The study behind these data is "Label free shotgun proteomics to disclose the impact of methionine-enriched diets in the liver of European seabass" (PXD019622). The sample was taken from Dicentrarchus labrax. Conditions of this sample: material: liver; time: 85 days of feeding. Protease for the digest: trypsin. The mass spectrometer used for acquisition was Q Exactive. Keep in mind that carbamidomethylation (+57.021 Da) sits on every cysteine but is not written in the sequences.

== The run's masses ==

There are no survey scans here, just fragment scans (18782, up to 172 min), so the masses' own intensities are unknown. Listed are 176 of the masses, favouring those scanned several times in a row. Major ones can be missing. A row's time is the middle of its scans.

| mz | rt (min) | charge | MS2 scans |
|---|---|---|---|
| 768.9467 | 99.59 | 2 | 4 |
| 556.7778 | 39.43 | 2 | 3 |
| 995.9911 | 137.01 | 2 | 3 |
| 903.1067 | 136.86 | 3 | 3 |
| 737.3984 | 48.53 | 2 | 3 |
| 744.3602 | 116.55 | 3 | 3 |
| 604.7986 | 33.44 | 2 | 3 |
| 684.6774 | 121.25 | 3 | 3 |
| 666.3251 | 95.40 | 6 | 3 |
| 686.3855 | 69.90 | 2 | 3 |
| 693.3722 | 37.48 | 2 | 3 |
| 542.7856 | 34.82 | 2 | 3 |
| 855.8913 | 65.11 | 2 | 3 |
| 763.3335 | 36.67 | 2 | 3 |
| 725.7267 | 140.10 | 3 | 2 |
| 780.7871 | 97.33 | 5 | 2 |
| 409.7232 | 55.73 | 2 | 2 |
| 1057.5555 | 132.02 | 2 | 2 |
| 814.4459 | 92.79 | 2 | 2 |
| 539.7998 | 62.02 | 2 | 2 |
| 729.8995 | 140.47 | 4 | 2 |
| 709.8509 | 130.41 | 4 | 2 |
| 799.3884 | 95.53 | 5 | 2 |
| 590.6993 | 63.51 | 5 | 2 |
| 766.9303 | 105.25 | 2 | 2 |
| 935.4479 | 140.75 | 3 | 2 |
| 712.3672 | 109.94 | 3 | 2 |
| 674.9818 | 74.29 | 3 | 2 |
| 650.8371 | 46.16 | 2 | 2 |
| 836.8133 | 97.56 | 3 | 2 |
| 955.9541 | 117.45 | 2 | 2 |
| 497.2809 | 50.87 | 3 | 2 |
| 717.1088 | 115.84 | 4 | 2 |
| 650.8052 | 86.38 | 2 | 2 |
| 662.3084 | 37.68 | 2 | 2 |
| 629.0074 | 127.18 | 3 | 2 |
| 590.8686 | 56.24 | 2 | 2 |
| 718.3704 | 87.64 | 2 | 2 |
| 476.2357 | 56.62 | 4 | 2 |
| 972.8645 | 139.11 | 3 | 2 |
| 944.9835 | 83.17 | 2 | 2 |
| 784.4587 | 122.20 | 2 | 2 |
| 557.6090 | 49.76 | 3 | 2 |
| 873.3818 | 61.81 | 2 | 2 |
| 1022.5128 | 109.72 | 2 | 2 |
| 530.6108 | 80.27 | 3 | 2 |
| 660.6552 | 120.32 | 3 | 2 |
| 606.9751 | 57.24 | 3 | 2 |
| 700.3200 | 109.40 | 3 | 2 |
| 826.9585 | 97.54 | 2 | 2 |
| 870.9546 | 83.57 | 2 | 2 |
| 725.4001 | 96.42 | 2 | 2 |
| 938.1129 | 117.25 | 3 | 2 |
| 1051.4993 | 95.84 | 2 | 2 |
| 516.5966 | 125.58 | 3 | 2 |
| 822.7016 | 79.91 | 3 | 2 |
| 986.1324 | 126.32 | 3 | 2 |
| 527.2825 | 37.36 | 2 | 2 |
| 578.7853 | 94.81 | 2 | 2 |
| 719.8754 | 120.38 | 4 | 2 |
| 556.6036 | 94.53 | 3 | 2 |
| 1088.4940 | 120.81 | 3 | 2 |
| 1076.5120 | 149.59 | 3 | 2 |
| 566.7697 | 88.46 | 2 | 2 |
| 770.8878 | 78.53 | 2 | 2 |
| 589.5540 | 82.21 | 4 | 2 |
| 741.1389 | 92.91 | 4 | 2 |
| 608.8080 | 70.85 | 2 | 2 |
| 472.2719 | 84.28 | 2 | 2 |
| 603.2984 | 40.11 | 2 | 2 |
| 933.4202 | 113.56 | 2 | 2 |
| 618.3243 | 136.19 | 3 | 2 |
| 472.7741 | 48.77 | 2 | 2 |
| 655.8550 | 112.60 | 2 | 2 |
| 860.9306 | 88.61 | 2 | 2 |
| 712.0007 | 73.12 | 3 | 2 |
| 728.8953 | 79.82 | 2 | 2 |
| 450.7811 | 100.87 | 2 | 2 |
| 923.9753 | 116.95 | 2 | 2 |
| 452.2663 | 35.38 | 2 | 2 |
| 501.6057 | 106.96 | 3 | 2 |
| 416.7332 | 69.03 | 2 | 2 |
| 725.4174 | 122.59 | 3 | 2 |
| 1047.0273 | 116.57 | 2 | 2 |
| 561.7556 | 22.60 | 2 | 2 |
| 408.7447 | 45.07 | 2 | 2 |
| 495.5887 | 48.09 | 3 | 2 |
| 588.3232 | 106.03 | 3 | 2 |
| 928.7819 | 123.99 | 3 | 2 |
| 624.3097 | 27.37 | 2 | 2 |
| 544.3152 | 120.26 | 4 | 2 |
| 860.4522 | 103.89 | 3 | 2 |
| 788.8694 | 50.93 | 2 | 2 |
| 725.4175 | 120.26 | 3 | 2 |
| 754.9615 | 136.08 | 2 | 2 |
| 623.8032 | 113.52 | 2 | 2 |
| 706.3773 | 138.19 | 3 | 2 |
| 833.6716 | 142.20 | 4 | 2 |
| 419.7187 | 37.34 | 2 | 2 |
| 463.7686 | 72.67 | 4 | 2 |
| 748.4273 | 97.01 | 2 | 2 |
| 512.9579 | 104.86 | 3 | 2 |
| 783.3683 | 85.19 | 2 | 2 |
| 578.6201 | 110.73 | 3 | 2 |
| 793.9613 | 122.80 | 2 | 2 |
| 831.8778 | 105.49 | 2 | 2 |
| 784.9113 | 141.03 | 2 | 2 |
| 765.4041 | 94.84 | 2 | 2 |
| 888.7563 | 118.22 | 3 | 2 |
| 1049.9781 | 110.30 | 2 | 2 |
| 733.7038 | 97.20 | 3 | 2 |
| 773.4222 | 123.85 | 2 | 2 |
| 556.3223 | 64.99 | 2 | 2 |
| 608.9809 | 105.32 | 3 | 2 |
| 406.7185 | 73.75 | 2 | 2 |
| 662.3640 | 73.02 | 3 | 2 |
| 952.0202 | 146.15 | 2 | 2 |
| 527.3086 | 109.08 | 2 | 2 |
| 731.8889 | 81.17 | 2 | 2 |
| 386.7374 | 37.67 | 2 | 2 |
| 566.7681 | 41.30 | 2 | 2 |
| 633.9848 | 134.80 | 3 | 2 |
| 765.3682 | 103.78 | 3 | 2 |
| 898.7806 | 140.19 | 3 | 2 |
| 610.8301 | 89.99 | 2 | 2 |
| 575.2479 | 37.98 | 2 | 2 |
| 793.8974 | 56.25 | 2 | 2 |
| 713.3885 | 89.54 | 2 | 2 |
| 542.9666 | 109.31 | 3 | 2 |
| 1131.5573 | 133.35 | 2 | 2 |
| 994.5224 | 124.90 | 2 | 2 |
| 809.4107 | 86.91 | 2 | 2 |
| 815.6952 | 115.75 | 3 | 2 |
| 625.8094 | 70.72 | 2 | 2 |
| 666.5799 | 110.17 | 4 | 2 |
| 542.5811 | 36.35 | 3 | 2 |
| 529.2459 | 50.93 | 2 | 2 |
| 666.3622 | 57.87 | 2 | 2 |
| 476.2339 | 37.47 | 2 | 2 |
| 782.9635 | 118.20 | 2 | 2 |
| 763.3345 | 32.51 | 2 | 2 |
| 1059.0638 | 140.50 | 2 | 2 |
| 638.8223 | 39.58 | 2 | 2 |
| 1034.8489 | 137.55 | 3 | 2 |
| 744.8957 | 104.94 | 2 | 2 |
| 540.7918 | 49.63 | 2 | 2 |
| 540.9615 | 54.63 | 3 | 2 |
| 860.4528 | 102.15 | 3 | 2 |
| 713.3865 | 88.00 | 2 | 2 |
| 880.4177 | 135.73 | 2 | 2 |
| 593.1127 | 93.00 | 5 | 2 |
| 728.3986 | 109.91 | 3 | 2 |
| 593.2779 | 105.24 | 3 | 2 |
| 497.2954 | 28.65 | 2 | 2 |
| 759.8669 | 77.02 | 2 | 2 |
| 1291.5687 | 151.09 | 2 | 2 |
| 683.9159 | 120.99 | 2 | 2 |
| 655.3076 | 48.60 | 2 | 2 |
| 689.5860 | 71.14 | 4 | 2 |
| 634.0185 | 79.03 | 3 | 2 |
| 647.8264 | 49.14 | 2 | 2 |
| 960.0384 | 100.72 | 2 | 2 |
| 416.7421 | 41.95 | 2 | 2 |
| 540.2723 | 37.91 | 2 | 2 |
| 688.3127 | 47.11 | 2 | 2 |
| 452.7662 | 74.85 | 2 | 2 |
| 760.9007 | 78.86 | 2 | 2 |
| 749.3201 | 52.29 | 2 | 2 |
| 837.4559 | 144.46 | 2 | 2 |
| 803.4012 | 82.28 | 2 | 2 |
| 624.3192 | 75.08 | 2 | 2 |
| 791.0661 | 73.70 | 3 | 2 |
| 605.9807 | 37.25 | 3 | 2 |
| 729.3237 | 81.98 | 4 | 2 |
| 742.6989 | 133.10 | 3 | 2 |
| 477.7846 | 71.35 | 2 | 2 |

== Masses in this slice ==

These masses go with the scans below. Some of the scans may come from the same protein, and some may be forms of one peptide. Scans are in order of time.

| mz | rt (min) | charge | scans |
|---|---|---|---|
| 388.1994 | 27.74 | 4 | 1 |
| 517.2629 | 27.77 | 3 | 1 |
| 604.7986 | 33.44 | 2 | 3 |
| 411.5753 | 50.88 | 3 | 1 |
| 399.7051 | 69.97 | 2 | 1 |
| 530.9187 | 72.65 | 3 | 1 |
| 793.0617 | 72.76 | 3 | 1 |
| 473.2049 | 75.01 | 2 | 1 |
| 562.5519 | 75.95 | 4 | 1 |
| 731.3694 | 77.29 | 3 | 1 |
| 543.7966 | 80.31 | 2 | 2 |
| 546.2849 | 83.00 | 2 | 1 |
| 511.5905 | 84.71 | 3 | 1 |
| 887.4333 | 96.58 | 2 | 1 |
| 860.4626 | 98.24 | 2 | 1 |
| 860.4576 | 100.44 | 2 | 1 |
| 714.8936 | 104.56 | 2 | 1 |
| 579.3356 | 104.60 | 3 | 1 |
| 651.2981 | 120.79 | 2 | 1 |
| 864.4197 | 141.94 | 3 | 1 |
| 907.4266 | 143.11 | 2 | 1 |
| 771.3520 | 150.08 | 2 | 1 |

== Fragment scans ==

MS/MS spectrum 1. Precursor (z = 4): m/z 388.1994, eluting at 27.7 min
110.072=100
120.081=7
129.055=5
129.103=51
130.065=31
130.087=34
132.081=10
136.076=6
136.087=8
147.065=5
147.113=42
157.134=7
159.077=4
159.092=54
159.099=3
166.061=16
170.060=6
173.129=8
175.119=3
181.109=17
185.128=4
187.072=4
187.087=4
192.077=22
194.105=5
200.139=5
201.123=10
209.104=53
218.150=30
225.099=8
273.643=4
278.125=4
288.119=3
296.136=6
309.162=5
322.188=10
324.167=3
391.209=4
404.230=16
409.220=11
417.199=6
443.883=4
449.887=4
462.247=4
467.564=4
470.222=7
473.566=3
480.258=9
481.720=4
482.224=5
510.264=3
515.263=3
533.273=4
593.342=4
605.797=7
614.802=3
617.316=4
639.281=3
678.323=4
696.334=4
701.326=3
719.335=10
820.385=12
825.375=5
Assigned peaks: 147.113 = y1 +K; 218.150 = y2 +A; 404.230 = y3 +W; 533.273 = y4 +E; 719.335 = y6 +GE; 820.385 = y7 +T; 614.802 = y11(2+); 185.128 = b2 +LA; 322.188 = b3 +H; 409.220 = b4 +S; 593.342 = b6 +LA; 129.103 = y1-H2O; 130.087 = y1-NH3; 200.139 = y2-H2O; 201.123 = y2-NH3; 194.105 = y3-NH3(2+); 515.263 = y4-H2O; 701.326 = y6-H2O; 470.222 = y8-H2O(2+); 605.797 = y11-H2O(2+); 391.209 = b4-H2O; 157.134 = a2; 159.077 = int(TG); 181.109 = int(AH-CO); 187.072 = int(GE); 209.104 = int(AH); 225.099 = int(HS); 278.125 = int(AHS-H2O); 288.119 = int(TGE); 296.136 = int(AHS); 110.072 = imm. H; 159.092 = imm. W
Possible sequences:
1) LAHSLAHTGEEWAK, confident

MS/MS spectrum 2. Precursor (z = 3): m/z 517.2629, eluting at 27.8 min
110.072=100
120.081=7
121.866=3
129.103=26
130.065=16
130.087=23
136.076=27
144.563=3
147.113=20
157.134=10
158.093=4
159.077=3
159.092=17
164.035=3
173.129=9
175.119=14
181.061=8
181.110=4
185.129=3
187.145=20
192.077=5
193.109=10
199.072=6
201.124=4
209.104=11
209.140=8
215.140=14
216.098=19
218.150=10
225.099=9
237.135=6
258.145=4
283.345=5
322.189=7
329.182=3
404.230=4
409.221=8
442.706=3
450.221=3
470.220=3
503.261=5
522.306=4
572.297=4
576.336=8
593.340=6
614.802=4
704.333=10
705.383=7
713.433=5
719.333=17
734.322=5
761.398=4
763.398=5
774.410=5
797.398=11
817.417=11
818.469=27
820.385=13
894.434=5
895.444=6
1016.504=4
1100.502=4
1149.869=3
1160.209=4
The same neutral mass as scan 1, in a different charge state and at about the same time. Recurring here: that scan's b4, b6, y1, y2, y3, y6, y7 and y11(2+).
Assigned peaks: 147.113 = y1 +K; 218.150 = y2 +A; 404.230 = y3 +W; 719.333 = y6 +GEE; 820.385 = y7 +T; 614.802 = y11(2+); 185.129 = b2 +LA; 322.189 = b3 +H; 409.221 = b4 +S; 522.306 = b5 +L; 593.340 = b6 +A; 129.103 = y1-H2O; 130.087 = y1-NH3; 201.124 = y2-NH3; 470.220 = y8-H2O(2+); 157.134 = a2; 110.072 = imm. H; 159.092 = imm. W
Possible sequences:
1) LAHSLAHTGEEWAK, confident
Another precursor seems to contribute: SQLETSLQK (2+), giving 216.098 = b2; 329.182 = b3; 576.336 = y5; 705.383 = y6; 818.469 = y7

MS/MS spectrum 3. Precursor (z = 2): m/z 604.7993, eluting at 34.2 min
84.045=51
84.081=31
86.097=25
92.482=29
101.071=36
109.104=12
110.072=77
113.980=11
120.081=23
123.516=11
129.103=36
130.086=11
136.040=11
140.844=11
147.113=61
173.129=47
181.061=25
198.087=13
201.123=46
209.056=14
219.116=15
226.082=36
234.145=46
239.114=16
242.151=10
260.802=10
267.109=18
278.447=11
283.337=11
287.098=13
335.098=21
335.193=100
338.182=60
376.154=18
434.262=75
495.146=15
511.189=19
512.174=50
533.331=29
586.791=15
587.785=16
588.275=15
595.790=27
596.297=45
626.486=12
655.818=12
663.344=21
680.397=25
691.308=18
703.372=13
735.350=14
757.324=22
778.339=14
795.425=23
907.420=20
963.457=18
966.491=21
Assigned peaks: 147.113 = y1 +K; 234.145 = y2 +S; 335.193 = y3 +T; 434.262 = y4 +V; 533.331 = y5 +V; 680.397 = y6 +F; 795.425 = y7 +D; 966.491 = y9 +GN; 129.103 = y1-H2O; 130.086 = y1-NH3; 226.082 = b2-NH3; 511.189 = b5-H2O; 512.174 = b5-NH3; 757.324 = b7-H2O; 101.071 = a1; 595.790 = parent-H2O(2+); 173.129 = int(VT-CO); 201.123 = int(VT); 287.098 = int(GND); 84.045 = imm. Q-NH3; 84.081 = imm. K-NH3; 120.081 = imm. F
Possible sequences:
1) QNGNDFVVTSK, confident

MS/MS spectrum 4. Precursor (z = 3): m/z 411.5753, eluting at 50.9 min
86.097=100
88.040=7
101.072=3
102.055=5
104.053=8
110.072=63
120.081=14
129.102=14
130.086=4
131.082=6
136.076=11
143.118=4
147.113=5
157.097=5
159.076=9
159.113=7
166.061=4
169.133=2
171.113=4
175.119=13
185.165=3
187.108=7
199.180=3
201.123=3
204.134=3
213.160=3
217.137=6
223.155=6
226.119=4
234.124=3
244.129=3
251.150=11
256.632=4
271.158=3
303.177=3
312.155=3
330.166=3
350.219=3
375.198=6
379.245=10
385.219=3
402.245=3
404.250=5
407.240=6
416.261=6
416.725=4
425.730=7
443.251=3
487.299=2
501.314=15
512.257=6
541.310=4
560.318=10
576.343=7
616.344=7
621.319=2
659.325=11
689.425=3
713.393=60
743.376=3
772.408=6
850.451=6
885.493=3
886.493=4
Assigned peaks: 175.119 = y1 +R; 402.245 = y3 +IN; 501.314 = y4 +V; 616.344 = y5 +D; 713.393 = y6 +P; 850.451 = y7 +H; 425.730 = y7(2+); 560.318 = y10(2+) +GVL; 171.113 = b2 +LG; 385.219 = y3-NH3; 416.725 = y7-H2O(2+); 143.118 = a2; 129.102 = int(GV-CO); 157.097 = int(GV); 185.165 = int(VL-CO); 213.160 = int(VL); 223.155 = int(LH-CO); 251.150 = int(LH); 312.155 = int(PDV); 350.219 = int(VLH); 407.240 = int(GVLH); 86.097 = imm. L/I; 88.040 = imm. D; 110.072 = imm. H
Possible sequences:
1) LGVLHPDVINR, confident

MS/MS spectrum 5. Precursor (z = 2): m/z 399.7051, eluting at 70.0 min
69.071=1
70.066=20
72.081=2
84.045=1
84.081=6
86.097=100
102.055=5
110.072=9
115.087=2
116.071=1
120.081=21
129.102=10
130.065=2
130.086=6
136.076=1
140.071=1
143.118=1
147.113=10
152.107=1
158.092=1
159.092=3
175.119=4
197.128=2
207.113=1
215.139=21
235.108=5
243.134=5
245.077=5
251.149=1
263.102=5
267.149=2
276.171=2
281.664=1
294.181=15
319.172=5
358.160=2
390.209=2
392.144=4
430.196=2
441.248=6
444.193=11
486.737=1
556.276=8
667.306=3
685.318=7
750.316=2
Assigned peaks: no ion series assigned
Possible sequences: not identified

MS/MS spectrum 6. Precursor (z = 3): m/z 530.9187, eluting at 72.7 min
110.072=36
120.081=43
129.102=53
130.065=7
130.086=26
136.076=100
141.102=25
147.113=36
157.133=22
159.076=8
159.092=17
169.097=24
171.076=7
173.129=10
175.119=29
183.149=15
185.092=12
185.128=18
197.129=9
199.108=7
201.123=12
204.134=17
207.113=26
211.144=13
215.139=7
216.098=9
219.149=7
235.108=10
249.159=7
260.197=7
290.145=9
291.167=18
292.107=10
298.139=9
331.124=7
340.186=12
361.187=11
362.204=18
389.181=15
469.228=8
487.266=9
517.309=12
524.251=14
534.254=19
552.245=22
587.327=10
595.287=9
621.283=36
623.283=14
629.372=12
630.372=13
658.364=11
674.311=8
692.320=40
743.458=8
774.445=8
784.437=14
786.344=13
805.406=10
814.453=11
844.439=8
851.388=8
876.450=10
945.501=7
Assigned peaks: 147.113 = y1 +K; 204.134 = y2 +G; 291.167 = y3 +S; 362.204 = y4 +A; 534.254 = y6 +GD; 621.283 = y7 +S; 692.320 = y8 +A; 805.406 = y9 +I; 235.108 = b2 +YA; 623.283 = b6; 786.344 = b7 +Y; 129.102 = y1-H2O; 130.086 = y1-NH3; 674.311 = y8-H2O; 207.113 = a2; 595.287 = a6; 141.102 = int(AP-CO); 157.133 = int(IA-CO); 159.076 = int(AS); 169.097 = int(AP); 185.092 = int(PS); 185.128 = int(IA); 216.098 = int(ASG); 331.124 = int(ASGD); 389.181 = int(PSGF); 552.245 = int(PSGFY); 120.081 = imm. F; 136.076 = imm. Y
Possible sequences:
1) YAPSGFYIASGDASGK, confident

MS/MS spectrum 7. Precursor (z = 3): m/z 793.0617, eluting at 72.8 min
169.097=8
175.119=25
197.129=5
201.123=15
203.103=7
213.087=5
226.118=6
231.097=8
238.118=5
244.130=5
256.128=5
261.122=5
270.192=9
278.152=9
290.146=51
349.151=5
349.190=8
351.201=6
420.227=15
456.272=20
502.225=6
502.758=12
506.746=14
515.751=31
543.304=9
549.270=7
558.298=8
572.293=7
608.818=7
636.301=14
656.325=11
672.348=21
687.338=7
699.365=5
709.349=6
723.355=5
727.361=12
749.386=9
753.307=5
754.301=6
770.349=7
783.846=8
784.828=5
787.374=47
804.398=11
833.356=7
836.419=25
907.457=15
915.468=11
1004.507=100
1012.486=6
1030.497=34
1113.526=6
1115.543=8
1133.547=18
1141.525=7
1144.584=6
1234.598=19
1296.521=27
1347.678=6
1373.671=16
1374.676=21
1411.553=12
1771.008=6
Assigned peaks: 278.152 = y2 +MK; 349.190 = y3 +A; 420.227 = y4 +A; 549.270 = y5 +E; 636.301 = y6 +S; 749.386 = y7 +L; 836.419 = y8 +S; 907.457 = y9 +A; 1004.507 = y10 +P; 502.758 = y10(2+); 1133.547 = y11 +E; 1234.598 = y12 +T; 1347.678 = y13 +I; 270.192 = b2 +RI; 456.272 = b3 +W; 543.304 = b4 +S; 672.348 = b5 +E; 787.374 = b6 +D; 915.468 = b7 +K; 1030.497 = b8 +D; 515.751 = b8(2+); 572.293 = b9(2+) +I; 1373.671 = b11 +TE; 687.338 = b11(2+); 1115.543 = y11-H2O; 770.349 = b6-NH3; 1012.486 = b8-H2O; 506.746 = b8-H2O(2+); 169.097 = int(PA); 201.123 = int(SL); 203.103 = int(TE-CO); 213.087 = int(TE-H2O); 231.097 = int(TE); 238.118 = int(PAS-H2O); 244.130 = int(DK); 256.128 = int(PAS); 1374.676 = b11 iso1
Possible sequences:
1) RIWSEDKDITEPASLSEAAMK, confident

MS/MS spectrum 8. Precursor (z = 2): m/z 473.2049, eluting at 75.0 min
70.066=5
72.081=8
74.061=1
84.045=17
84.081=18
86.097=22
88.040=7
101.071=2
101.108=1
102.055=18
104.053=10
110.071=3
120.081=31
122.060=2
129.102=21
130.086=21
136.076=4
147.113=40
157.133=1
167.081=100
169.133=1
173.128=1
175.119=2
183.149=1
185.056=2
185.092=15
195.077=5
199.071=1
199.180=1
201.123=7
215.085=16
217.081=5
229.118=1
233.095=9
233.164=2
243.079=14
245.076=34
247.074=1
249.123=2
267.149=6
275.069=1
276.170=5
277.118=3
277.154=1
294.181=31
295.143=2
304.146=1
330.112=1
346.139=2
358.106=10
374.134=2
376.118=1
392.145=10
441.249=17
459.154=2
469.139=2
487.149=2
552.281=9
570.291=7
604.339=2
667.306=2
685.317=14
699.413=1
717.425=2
Assigned peaks: 147.113 = y1 +K; 294.181 = y2 +F; 441.249 = y3 +F; 570.291 = y4 +E; 685.317 = y5 +D; 376.118 = b3 +EMD; 129.102 = y1-H2O; 130.086 = y1-NH3; 276.170 = y2-H2O; 277.154 = y2-NH3; 552.281 = y4-H2O; 667.306 = y5-H2O; 243.079 = b2-H2O; 358.106 = b3-H2O; 487.149 = b4-H2O; 102.055 = a1; 233.095 = a2; 374.134 = int(DEF-H2O); 392.145 = int(DEF); 84.045 = imm. E-H2O; 84.081 = imm. K-NH3; 88.040 = imm. D; 101.108 = imm. K; 104.053 = imm. M; 120.081 = imm. F
Possible sequences:
1) EMDEFFK, confident

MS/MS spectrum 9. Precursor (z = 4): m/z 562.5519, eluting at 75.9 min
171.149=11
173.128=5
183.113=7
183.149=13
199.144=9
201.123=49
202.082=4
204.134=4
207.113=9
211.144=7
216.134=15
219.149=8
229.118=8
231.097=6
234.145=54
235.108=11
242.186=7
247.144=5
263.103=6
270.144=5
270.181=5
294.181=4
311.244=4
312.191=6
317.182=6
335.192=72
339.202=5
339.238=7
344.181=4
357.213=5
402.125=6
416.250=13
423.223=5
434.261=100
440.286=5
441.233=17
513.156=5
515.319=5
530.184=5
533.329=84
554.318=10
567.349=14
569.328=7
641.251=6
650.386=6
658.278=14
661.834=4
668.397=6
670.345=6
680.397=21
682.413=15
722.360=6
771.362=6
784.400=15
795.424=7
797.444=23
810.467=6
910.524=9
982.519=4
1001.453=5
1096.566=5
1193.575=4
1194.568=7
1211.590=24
Against scan 3, the neutral mass is about 1038.59 Da heavier. Recurring here: that scan's y2, y3, y4, y5, y6 and y7.
Assigned peaks: 234.145 = y2 +SK; 335.192 = y3 +T; 434.261 = y4 +V; 533.329 = y5 +V; 680.397 = y6 +F; 795.424 = y7 +D; 229.118 = b2 +DI; 357.213 = b3 +K; 567.349 = b5 +PI; 668.397 = b6 +T; 797.444 = b7 +E; 910.524 = b8 +I; 784.400 = b14(2+); 216.134 = y2-H2O; 317.182 = y3-H2O; 416.250 = y4-H2O; 515.319 = y5-H2O; 339.202 = b3-H2O; 650.386 = b6-H2O; 201.123 = a2; 171.149 = int(VV-CO); 183.149 = int(PI-CO); 199.144 = int(VV); 211.144 = int(PI); 219.149 = int(FV-CO); 231.097 = int(TE); 235.108 = int(DF-CO); 242.186 = int(IK); 247.144 = int(FV); 263.103 = int(DF); 294.181 = int(PIT-H2O); 312.191 = int(PIT); 339.238 = int(IKP); 344.181 = int(ITE); 402.125 = int(N[Deamidated]GND); 440.286 = int(KPIT); 441.233 = int(PITE); 554.318 = int(PITEI); 682.413 = int(PITEIK)
Possible sequences:
1) DIKPITEIKQN[Deamidated]GNDFVVTSK, fairly confident
2) DIKPITEIKQNGN[Deamidated]DFVVTSK, doubtful
The peaks do not settle the modification site.

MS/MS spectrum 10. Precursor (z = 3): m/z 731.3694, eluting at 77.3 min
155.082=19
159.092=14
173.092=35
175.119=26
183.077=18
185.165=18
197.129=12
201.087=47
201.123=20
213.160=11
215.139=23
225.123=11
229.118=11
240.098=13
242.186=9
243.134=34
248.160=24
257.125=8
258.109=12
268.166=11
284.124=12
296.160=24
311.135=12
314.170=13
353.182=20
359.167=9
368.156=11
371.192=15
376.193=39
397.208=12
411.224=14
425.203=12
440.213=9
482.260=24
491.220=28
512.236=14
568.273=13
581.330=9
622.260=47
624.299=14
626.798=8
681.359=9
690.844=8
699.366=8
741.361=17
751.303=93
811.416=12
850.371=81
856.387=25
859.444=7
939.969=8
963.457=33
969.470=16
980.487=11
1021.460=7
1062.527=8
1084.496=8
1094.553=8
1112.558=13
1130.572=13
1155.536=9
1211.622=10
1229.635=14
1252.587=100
Assigned peaks: 248.160 = y2 +TK; 411.224 = y3 +Y; 482.260 = y4 +A; 581.330 = y5 +V; 741.361 = y6 +C; 856.387 = y7 +D; 969.470 = y8 +I; 1084.496 = y9 +D; 1155.536 = y10 +A; 1252.587 = y11 +P; 626.798 = y11(2+); 690.844 = y12(2+) +K; 811.416 = y15(2+) +AGL; 939.969 = y17(2+) +EQ; 201.087 = b2 +EA; 314.170 = b3 +L; 183.077 = b2-H2O; 296.160 = b3-H2O; 425.203 = b4-H2O; 624.299 = b6-H2O; 173.092 = a2; 257.125 = int(QAG); 284.124 = int(PAD); 353.182 = int(LEQ-H2O); 371.192 = int(LEQ); 397.208 = int(PADI); 512.236 = int(PADID)
Possible sequences:
1) EALEQAGLKPADIDCVAYTK, confident

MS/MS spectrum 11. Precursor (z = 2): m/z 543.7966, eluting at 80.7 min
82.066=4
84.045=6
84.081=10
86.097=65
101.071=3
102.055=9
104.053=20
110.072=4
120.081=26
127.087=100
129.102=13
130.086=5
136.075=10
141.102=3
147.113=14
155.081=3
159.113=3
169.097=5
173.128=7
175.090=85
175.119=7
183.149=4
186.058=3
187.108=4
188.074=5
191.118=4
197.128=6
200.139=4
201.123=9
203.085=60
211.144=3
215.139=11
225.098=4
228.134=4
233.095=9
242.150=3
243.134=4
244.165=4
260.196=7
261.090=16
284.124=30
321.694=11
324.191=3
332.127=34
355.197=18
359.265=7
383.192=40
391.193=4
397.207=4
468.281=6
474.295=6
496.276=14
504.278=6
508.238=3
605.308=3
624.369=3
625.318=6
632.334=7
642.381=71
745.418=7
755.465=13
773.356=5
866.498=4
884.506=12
Assigned peaks: 147.113 = y1 +K; 260.196 = y2 +I; 359.265 = y3 +V; 474.295 = y4 +D; 642.381 = y6 +PA; 321.694 = y6(2+); 755.465 = y7 +L; 884.506 = y8 +E; 203.085 = b2 +AM; 332.127 = b3 +E; 129.102 = y1-H2O; 130.086 = y1-NH3; 624.369 = y6-H2O; 866.498 = y8-H2O; 175.090 = a2; 141.102 = int(PA-CO); 169.097 = int(PA); 183.149 = int(LP-CO); 211.144 = int(LP); 215.139 = int(EL-CO); 233.095 = int(ME-CO); 243.134 = int(EL); 261.090 = int(ME); 284.124 = int(PAD); 383.192 = int(PADV); 397.207 = int(LPAD); 496.276 = int(PADVI); 84.045 = imm. E-H2O; 84.081 = imm. K-NH3; 86.097 = imm. L/I; 102.055 = imm. E; 104.053 = imm. M
Possible sequences:
1) AMELPADVIK, confident

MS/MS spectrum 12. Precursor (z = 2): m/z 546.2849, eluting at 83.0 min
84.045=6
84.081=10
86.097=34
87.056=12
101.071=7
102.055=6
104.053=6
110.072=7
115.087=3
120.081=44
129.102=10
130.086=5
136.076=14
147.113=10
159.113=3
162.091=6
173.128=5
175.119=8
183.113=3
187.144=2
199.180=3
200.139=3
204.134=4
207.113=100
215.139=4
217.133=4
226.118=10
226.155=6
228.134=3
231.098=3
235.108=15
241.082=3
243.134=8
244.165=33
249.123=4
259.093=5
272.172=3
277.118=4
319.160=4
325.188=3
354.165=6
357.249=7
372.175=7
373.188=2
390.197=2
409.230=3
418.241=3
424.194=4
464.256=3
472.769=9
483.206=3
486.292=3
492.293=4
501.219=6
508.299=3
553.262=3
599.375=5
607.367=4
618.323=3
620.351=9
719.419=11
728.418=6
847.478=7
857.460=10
Assigned peaks: 147.113 = y1 +K; 244.165 = y2 +P; 357.249 = y3 +L; 486.292 = y4 +E; 599.375 = y5 +L; 728.418 = y6 +E; 857.460 = y7 +E; 235.108 = b2 +SF; 129.102 = y1-H2O; 130.086 = y1-NH3; 226.155 = y2-H2O; 207.113 = a2; 215.139 = int(EL-CO); 231.098 = int(EE-CO); 241.082 = int(EE-H2O); 243.134 = int(EL); 249.123 = int(FE-CO); 259.093 = int(EE); 277.118 = int(FE); 354.165 = int(EEL-H2O); 372.175 = int(EEL); 501.219 = int(EELE); 84.045 = imm. E-H2O; 84.081 = imm. K-NH3; 86.097 = imm. L/I; 102.055 = imm. E; 120.081 = imm. F
Possible sequences:
1) SFEELELPK, confident

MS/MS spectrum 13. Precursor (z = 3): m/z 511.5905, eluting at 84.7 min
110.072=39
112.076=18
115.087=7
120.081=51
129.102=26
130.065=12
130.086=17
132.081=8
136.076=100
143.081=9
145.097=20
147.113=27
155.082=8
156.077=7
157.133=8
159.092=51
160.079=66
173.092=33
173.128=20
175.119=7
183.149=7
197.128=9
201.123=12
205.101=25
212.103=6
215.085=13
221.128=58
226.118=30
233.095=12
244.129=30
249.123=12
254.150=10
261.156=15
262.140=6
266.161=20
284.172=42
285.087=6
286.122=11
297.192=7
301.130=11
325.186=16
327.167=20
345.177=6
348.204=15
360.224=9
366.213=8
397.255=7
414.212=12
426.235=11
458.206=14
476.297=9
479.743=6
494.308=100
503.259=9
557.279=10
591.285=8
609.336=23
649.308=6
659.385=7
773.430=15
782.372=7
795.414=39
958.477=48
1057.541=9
Assigned peaks: 147.113 = y1 +K; 284.172 = y2 +H; 397.255 = y3 +L; 494.308 = y4 +P; 609.336 = y5 +D; 795.414 = y6 +W; 958.477 = y7 +Y; 479.743 = y7(2+); 1057.541 = y8 +V; 233.095 = b2 +MT; 129.102 = y1-H2O; 130.086 = y1-NH3; 266.161 = y2-H2O; 476.297 = y4-H2O; 215.085 = b2-H2O; 286.122 = b3-H2O; 458.206 = b5-H2O; 557.279 = b6-H2O; 205.101 = a2; 115.087 = int(AA-CO); 143.081 = int(AA); 145.097 = int(TA-CO); 155.082 = int(TA-H2O); 173.092 = int(TA); 173.128 = int(TV-CO); 201.123 = int(TV); 226.118 = int(TAA-H2O); 244.129 = int(TAA); 345.177 = int(TAAT); 348.204 = int(PLH); 110.072 = imm. H; 136.076 = imm. Y; 159.092 = imm. W
Possible sequences:
1) MTAATVYWDPLHK, confident

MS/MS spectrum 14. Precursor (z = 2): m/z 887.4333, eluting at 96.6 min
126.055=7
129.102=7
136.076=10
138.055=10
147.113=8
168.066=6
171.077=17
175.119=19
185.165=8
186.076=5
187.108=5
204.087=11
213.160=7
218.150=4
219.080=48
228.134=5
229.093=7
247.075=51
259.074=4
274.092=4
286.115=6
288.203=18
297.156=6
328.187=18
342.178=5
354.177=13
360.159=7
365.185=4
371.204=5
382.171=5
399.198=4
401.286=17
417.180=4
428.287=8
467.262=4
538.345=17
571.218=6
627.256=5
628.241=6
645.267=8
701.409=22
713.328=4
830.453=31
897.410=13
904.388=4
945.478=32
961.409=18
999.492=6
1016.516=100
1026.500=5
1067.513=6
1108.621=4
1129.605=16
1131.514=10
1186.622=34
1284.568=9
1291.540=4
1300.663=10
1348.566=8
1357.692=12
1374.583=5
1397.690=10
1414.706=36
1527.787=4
Assigned peaks: 175.119 = y1 +R; 288.203 = y2 +I; 401.286 = y3 +I; 538.345 = y4 +H; 701.409 = y5 +Y; 830.453 = y6 +E; 945.478 = y7 +D; 1016.516 = y8 +A; 1129.605 = y9 +I; 1186.622 = y10 +G; 1300.663 = y11 +N; 1357.692 = y12 +G; 1414.706 = y13 +G; 1527.787 = y14 +L; 247.075 = b2 +DM; 360.159 = b3 +L; 417.180 = b4 +G; 645.267 = b7 +GNG; 999.492 = y8-NH3; 1397.690 = y13-NH3; 571.218 = b6-NH3; 627.256 = b7-H2O; 628.241 = b7-NH3; 219.080 = a2; 228.134 = int(LGG); 229.093 = int(GGN); 286.115 = int(GGNG); 342.178 = int(LGGN); 136.076 = imm. Y
Possible sequences:
1) DMLGGNGIADEYHIIR, confident

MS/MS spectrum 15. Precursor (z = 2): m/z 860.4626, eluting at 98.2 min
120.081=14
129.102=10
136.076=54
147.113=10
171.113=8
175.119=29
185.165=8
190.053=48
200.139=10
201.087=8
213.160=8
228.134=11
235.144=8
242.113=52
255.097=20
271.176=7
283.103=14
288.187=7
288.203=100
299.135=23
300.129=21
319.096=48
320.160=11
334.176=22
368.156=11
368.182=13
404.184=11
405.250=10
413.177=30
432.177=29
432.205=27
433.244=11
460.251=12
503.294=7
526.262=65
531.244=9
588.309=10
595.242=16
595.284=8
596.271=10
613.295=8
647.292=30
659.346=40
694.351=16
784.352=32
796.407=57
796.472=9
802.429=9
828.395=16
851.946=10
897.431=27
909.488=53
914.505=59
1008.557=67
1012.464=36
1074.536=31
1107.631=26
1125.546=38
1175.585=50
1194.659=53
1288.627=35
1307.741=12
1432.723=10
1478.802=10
Assigned peaks: 175.119 = y1 +R; 288.203 = y2 +L; 460.251 = y4 +GD; 588.309 = y5 +Q; 659.346 = y6 +A; 796.407 = y7 +H; 909.488 = y8 +L; 1008.557 = y9 +V; 1107.631 = y10 +V; 1194.659 = y11 +S; 1307.741 = y12 +L; 1478.802 = y14 +GN; 242.113 = b2 +[Acetyl]-AQ; 299.135 = b3 +G; 413.177 = b4 +N; 526.262 = b5 +L; 613.295 = b6 +S; 1432.723 = b14; 271.176 = y2-NH3; 595.284 = b6-H2O; 596.271 = b6-NH3; 694.351 = b7-H2O; 851.946 = parent-NH3(2+); 185.165 = int(VL-CO); 200.139 = int(NL-CO); 213.160 = int(VL); 228.134 = int(NL); 300.129 = int(QGN)
Possible sequences:
1) [Acetyl]-AQGNLSVVLHAQGDLR, confident

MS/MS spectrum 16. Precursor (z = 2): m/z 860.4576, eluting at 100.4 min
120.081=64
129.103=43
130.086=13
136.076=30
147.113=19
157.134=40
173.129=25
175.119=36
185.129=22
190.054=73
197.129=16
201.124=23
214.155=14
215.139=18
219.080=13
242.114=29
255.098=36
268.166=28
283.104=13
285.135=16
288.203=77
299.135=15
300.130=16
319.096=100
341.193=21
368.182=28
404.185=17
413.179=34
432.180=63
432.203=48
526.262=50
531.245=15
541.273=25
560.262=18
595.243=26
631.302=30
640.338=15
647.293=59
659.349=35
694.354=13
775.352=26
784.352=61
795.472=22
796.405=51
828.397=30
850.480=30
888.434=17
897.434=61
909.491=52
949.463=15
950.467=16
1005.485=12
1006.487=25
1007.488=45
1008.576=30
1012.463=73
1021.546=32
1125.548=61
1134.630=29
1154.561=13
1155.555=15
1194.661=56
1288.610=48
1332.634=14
The same precursor as scan 15, but 2 min later. Recurring here: scan 15's b4, b5, y1, y2, y6, y7, y8 and y11.
Assigned peaks: 175.119 = y1 +R; 288.203 = y2 +L; 659.349 = y6; 796.405 = y7 +H; 909.491 = y8 +L; 1194.661 = y11 +SVV; 242.114 = b2 +[Acetyl]-AQ; 299.135 = b3 +G; 413.179 = b4 +N; 526.262 = b5 +L; 694.354 = b7-H2O; 300.130 = int(QGN)
Possible sequences:
1) [Acetyl]-AQGNLSVVLHAQGDLR, confident

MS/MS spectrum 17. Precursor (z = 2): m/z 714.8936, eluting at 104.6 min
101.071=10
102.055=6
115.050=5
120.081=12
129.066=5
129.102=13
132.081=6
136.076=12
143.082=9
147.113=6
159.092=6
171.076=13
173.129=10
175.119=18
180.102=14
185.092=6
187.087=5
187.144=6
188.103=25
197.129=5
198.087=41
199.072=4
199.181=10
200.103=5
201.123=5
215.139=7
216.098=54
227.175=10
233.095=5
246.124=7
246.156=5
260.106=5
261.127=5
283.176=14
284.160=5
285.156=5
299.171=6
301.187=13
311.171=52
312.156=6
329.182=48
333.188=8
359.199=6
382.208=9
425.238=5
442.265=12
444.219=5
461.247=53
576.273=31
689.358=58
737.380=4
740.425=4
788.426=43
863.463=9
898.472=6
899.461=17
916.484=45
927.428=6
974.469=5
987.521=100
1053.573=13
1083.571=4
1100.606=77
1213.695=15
Assigned peaks: 175.119 = y1 +R; 246.156 = y2 +A; 333.188 = y3 +S; 461.247 = y4 +Q; 576.273 = y5 +D; 689.358 = y6 +L; 788.426 = y7 +V; 916.484 = y8 +Q; 987.521 = y9 +A; 1100.606 = y10 +L; 1213.695 = y11 +I; 216.098 = b2 +NT; 329.182 = b3 +I; 442.265 = b4 +L; 740.425 = b7 +AQV; 444.219 = y4-NH3; 898.472 = y8-H2O; 899.461 = y8-NH3; 1083.571 = y10-NH3; 198.087 = b2-H2O; 199.072 = b2-NH3; 311.171 = b3-H2O; 312.156 = b3-NH3; 425.238 = b4-NH3; 188.103 = a2; 301.187 = a3; 187.144 = int(TI-CO); 197.129 = int(TI-H2O); 199.181 = int(IL-CO); 200.103 = int(AQ); 215.139 = int(TI); 227.175 = int(IL); 299.171 = int(AQV); 101.071 = imm. Q
Possible sequences:
1) NTILAQVLDQSAR, confident

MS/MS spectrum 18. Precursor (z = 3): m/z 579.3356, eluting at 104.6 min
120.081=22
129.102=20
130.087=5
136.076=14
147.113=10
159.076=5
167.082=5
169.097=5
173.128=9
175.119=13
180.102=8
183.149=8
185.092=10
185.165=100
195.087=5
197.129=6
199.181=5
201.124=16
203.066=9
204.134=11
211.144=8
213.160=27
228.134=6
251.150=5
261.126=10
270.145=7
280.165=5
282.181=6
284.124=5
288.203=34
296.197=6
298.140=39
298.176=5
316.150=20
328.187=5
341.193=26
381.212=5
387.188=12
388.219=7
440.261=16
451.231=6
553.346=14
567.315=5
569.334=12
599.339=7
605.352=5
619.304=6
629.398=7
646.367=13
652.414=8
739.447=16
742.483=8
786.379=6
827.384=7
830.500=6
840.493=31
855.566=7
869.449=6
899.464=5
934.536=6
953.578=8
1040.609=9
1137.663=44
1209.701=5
Assigned peaks: 147.113 = y1 +K; 204.134 = y2 +G; 341.193 = y3 +H; 440.261 = y4 +V; 553.346 = y5 +L; 652.414 = y6 +V; 739.447 = y7 +S; 840.493 = y8 +T; 953.578 = y9 +I; 1040.609 = y10 +S; 1137.663 = y11 +P; 569.334 = y11(2+); 213.160 = b2 +LV; 328.187 = b3 +D; 599.339 = b6 +SLA; 129.102 = y1-H2O; 130.087 = y1-NH3; 185.165 = a2; 167.082 = int(PS-H2O); 169.097 = int(AP); 173.128 = int(SL-CO); 185.092 = int(PS); 195.087 = int(HG); 201.124 = int(SL); 203.066 = int(DS); 280.165 = int(PSI-H2O); 282.181 = int(LAP); 298.140 = int(DSL-H2O); 298.176 = int(PSI); 316.150 = int(DSL); 387.188 = int(DSLA)
Possible sequences:
1) LVDSLAPSITSVLVHGK, confident

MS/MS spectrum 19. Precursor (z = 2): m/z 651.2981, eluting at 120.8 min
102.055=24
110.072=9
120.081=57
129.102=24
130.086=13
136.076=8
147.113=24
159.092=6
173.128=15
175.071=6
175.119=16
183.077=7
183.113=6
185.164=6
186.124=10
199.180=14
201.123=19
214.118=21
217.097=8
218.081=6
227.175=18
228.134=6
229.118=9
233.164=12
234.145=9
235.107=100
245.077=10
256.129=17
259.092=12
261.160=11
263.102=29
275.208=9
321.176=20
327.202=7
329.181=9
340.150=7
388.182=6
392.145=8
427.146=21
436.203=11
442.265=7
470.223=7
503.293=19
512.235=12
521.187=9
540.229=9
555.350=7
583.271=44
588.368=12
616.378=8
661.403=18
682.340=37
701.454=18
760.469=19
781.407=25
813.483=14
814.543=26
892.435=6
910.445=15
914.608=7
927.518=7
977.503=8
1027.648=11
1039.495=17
Assigned peaks: no ion series assigned
Possible sequences: unassigned
Part of the spectrum fits: SSVNVLLTNLIK (2+), giving 147.113 = y1; 175.071 = b2; 388.182 = b4; 588.368 = y5; 701.454 = y6; 814.543 = y7; 1027.648 = y9

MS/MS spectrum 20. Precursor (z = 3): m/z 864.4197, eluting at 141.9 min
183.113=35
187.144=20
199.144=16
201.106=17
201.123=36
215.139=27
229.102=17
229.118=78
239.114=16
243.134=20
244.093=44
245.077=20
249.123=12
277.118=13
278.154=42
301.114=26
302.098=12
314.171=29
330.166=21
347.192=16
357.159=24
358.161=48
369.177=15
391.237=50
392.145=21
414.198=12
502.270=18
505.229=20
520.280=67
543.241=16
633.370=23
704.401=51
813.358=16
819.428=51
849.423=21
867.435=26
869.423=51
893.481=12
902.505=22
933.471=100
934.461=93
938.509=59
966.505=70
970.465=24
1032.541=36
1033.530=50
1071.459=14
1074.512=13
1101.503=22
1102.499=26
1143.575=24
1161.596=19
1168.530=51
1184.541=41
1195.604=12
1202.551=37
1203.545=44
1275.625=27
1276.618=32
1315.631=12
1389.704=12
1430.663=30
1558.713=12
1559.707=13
Assigned peaks: 278.154 = y2 +MK; 391.237 = y3 +L; 520.280 = y4 +E; 633.370 = y5 +I; 704.401 = y6 +A; 819.428 = y7 +D; 933.471 = y8 +N; 1032.541 = y9 +V; 1275.625 = y11 +DQ; 229.118 = b2 +LD; 358.161 = b3 +E; 505.229 = b4 +F; 970.465 = b8; 1101.503 = b9 +M; 1202.551 = b10 +T; 1315.631 = b11 +L; 1430.663 = b12 +D; 1558.713 = b13 +Q; 502.270 = y4-H2O; 1143.575 = y10-NH3; 1184.541 = b10-H2O; 201.123 = a2; 330.166 = a3; 187.144 = int(IT-CO); 215.139 = int(IT); 239.114 = int(TH); 243.134 = int(IE); 244.093 = int(DQ); 245.077 = int(DE); 249.123 = int(EF-CO); 277.118 = int(EF); 301.114 = int(NDA); 314.171 = int(AIE); 392.145 = int(DEF); 414.198 = int(NDAI); 1102.499 = b9 iso1; 1203.545 = b10 iso1; 1276.618 = y11 iso1; 1559.707 = b13 iso1
Possible sequences:
1) LDEFITHNMTLDQVNDAIELMK as its M+1 isotope, fairly confident

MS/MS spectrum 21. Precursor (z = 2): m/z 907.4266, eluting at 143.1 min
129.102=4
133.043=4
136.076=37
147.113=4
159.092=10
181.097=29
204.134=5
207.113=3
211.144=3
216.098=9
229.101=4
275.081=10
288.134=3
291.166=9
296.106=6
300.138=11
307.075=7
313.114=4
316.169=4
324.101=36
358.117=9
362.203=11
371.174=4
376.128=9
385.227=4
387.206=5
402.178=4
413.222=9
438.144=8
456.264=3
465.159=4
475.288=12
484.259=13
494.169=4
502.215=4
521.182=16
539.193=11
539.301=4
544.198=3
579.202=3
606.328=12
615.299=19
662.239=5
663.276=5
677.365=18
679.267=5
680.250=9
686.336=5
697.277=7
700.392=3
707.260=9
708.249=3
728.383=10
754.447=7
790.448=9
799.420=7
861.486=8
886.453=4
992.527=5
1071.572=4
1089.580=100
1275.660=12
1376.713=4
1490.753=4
Assigned peaks: 147.113 = y1 +K; 204.134 = y2 +G; 291.166 = y3 +S; 362.203 = y4 +A; 475.288 = y5 +L; 606.328 = y6 +M; 677.365 = y7 +A; 790.448 = y8 +I; 861.486 = y9 +A; 992.527 = y10 +M; 1089.580 = y11 +P; 1275.660 = y12 +W; 1376.713 = y13 +T; 1490.753 = y14 +N; 324.101 = b2 +YC; 438.144 = b3 +N; 539.193 = b4 +T; 129.102 = y1-H2O; 1071.572 = y11-H2O; 521.182 = b4-H2O; 707.260 = b5-H2O; 708.249 = b5-NH3; 296.106 = a2; 216.098 = int(NT); 229.101 = int(PM); 275.081 = int(CN); 288.134 = int(TW); 300.138 = int(PMA); 316.169 = int(MAI); 358.117 = int(CNT-H2O); 376.128 = int(CNT); 387.206 = int(MAIA); 402.178 = int(NTW); 413.222 = int(PMAI); 484.259 = int(PMAIA); 615.299 = int(PMAIAM); 133.043 = imm. C(cam); 136.076 = imm. Y; 159.092 = imm. W
Possible sequences:
1) YCNTWPMAIAMLASGK, confident

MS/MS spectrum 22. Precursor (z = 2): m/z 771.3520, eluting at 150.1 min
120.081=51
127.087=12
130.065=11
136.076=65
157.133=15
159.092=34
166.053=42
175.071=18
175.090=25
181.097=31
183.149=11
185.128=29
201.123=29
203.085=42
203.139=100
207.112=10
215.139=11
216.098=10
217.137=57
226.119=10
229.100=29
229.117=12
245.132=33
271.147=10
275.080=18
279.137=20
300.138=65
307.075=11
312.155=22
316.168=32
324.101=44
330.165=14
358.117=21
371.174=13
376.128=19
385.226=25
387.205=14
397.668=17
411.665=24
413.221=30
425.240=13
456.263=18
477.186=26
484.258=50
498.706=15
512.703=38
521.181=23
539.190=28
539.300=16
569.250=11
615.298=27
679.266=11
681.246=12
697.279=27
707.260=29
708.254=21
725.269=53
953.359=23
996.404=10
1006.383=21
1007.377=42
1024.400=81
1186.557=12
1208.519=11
Against scan 21, this peptide measures about 272.15 Da lighter. Recurring here: that scan's b2 and b4. Shifted by that mass: scan 21's y5 to 203.139 (y2 here).
Assigned peaks: 203.139 = y2 +LA; 324.101 = b2 +YC; 539.190 = b4 +NT; 725.269 = b5 +W; 953.359 = b7 +PM; 1024.400 = b8 +A; 1208.519 = b10 +IA; 185.128 = y2-H2O; 316.168 = y3-H2O; 387.205 = y4-H2O; 521.181 = b4-H2O; 707.260 = b5-H2O; 1006.383 = b8-H2O; 1007.377 = b8-NH3; 697.279 = a5; 996.404 = a8; 300.138 = int(PMA); 358.117 = int(CNT-H2O); 376.128 = int(CNT); 413.221 = int(PMAI); 484.258 = int(PMAIA); 615.298 = int(PMAIAM); 136.076 = imm. Y; 159.092 = imm. W
Possible sequences:
1) YCNTWPMAIAMLA, confident

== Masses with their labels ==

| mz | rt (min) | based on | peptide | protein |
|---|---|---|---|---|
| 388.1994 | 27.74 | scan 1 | LAHSLAHTGEEWAK | plbd1a |
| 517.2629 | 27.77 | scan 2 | LAHSLAHTGEEWAK | plbd1a |
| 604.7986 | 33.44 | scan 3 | QNGNDFVVTSK | Cytosolic fatty-acid binding proteins domain-containing protein (A0A8C4E9B1) |
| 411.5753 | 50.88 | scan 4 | LGVLHPDVINR | farsb |
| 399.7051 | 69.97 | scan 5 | unassigned | - |
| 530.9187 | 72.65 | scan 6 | YAPSGFYIASGDASGK | WDR1 |
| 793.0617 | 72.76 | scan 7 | RIWSEDKDITEPASLSEAAMK | Glutathione S-transferase kappa (A0A8C4DIA0) |
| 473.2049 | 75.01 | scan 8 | EMDEFFK | sord |
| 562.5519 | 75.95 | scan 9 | DIKPITEIKQN[Deamidated]GNDFVVTSK (site uncertain) | Cytosolic fatty-acid binding proteins domain-containing protein (A0A8C4E9B1) |
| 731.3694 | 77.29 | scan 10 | EALEQAGLKPADIDCVAYTK | N(6)-L-threonylcarbamoyladenine synthase (A0A8P4GKG4) |
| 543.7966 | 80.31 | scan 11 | AMELPADVIK | Cytosolic fatty-acid binding proteins domain-containing protein (A0A8C4E9B1) |
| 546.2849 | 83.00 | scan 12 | SFEELELPK | phkb |
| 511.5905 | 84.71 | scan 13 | MTAATVYWDPLHK | plbd1a |
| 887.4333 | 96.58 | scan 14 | DMLGGNGIADEYHIIR | Glutaryl-CoA dehydrogenase, mitochondrial (A0A8C4NQ09) |
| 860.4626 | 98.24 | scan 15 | [Acetyl]-AQGNLSVVLHAQGDLR | sord |
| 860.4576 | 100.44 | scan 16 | [Acetyl]-AQGNLSVVLHAQGDLR | sord |
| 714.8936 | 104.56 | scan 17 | NTILAQVLDQSAR | Programmed cell death protein 5 (A0A8P4G5A4) |
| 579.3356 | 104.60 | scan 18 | LVDSLAPSITSVLVHGK | phkb |
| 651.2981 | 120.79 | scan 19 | unassigned | - |
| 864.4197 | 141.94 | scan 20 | LDEFITHNMTLDQVNDAIELMK as its M+1 isotope | Enoyl reductase (ER) domain-containing protein (A0A8P4G658) |
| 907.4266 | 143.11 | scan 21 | YCNTWPMAIAMLASGK | sord |
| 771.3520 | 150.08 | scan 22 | YCNTWPMAIAMLA | sord |

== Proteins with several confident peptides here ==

- Scans 1, 2 and 13: 2 peptides of Phospholipase B-like (plbd1a, A0A8C4EM23). These scans cover residues 25-37 and 315-328 of its 538 residues.
- Scans 3, 9 and 11: 3 peptides of Cytosolic fatty-acid binding proteins domain-containing protein (A0A8C4E9B1). These scans cover residues 55-64 and 68-87 of its 189 residues.
- Scans 8, 15, 16, 21 and 22: 4 peptides of Sorbitol dehydrogenase (sord, A0A8P4G1G2). These scans cover residues 2-17, 97-103 and 297-312 of its 354 residues.
- Scans 12 and 18: 2 peptides of Phosphorylase b kinase regulatory subunit (phkb, A0A8C4F8T0). These scans cover residues 676-684 and 784-800 of its 1086 residues.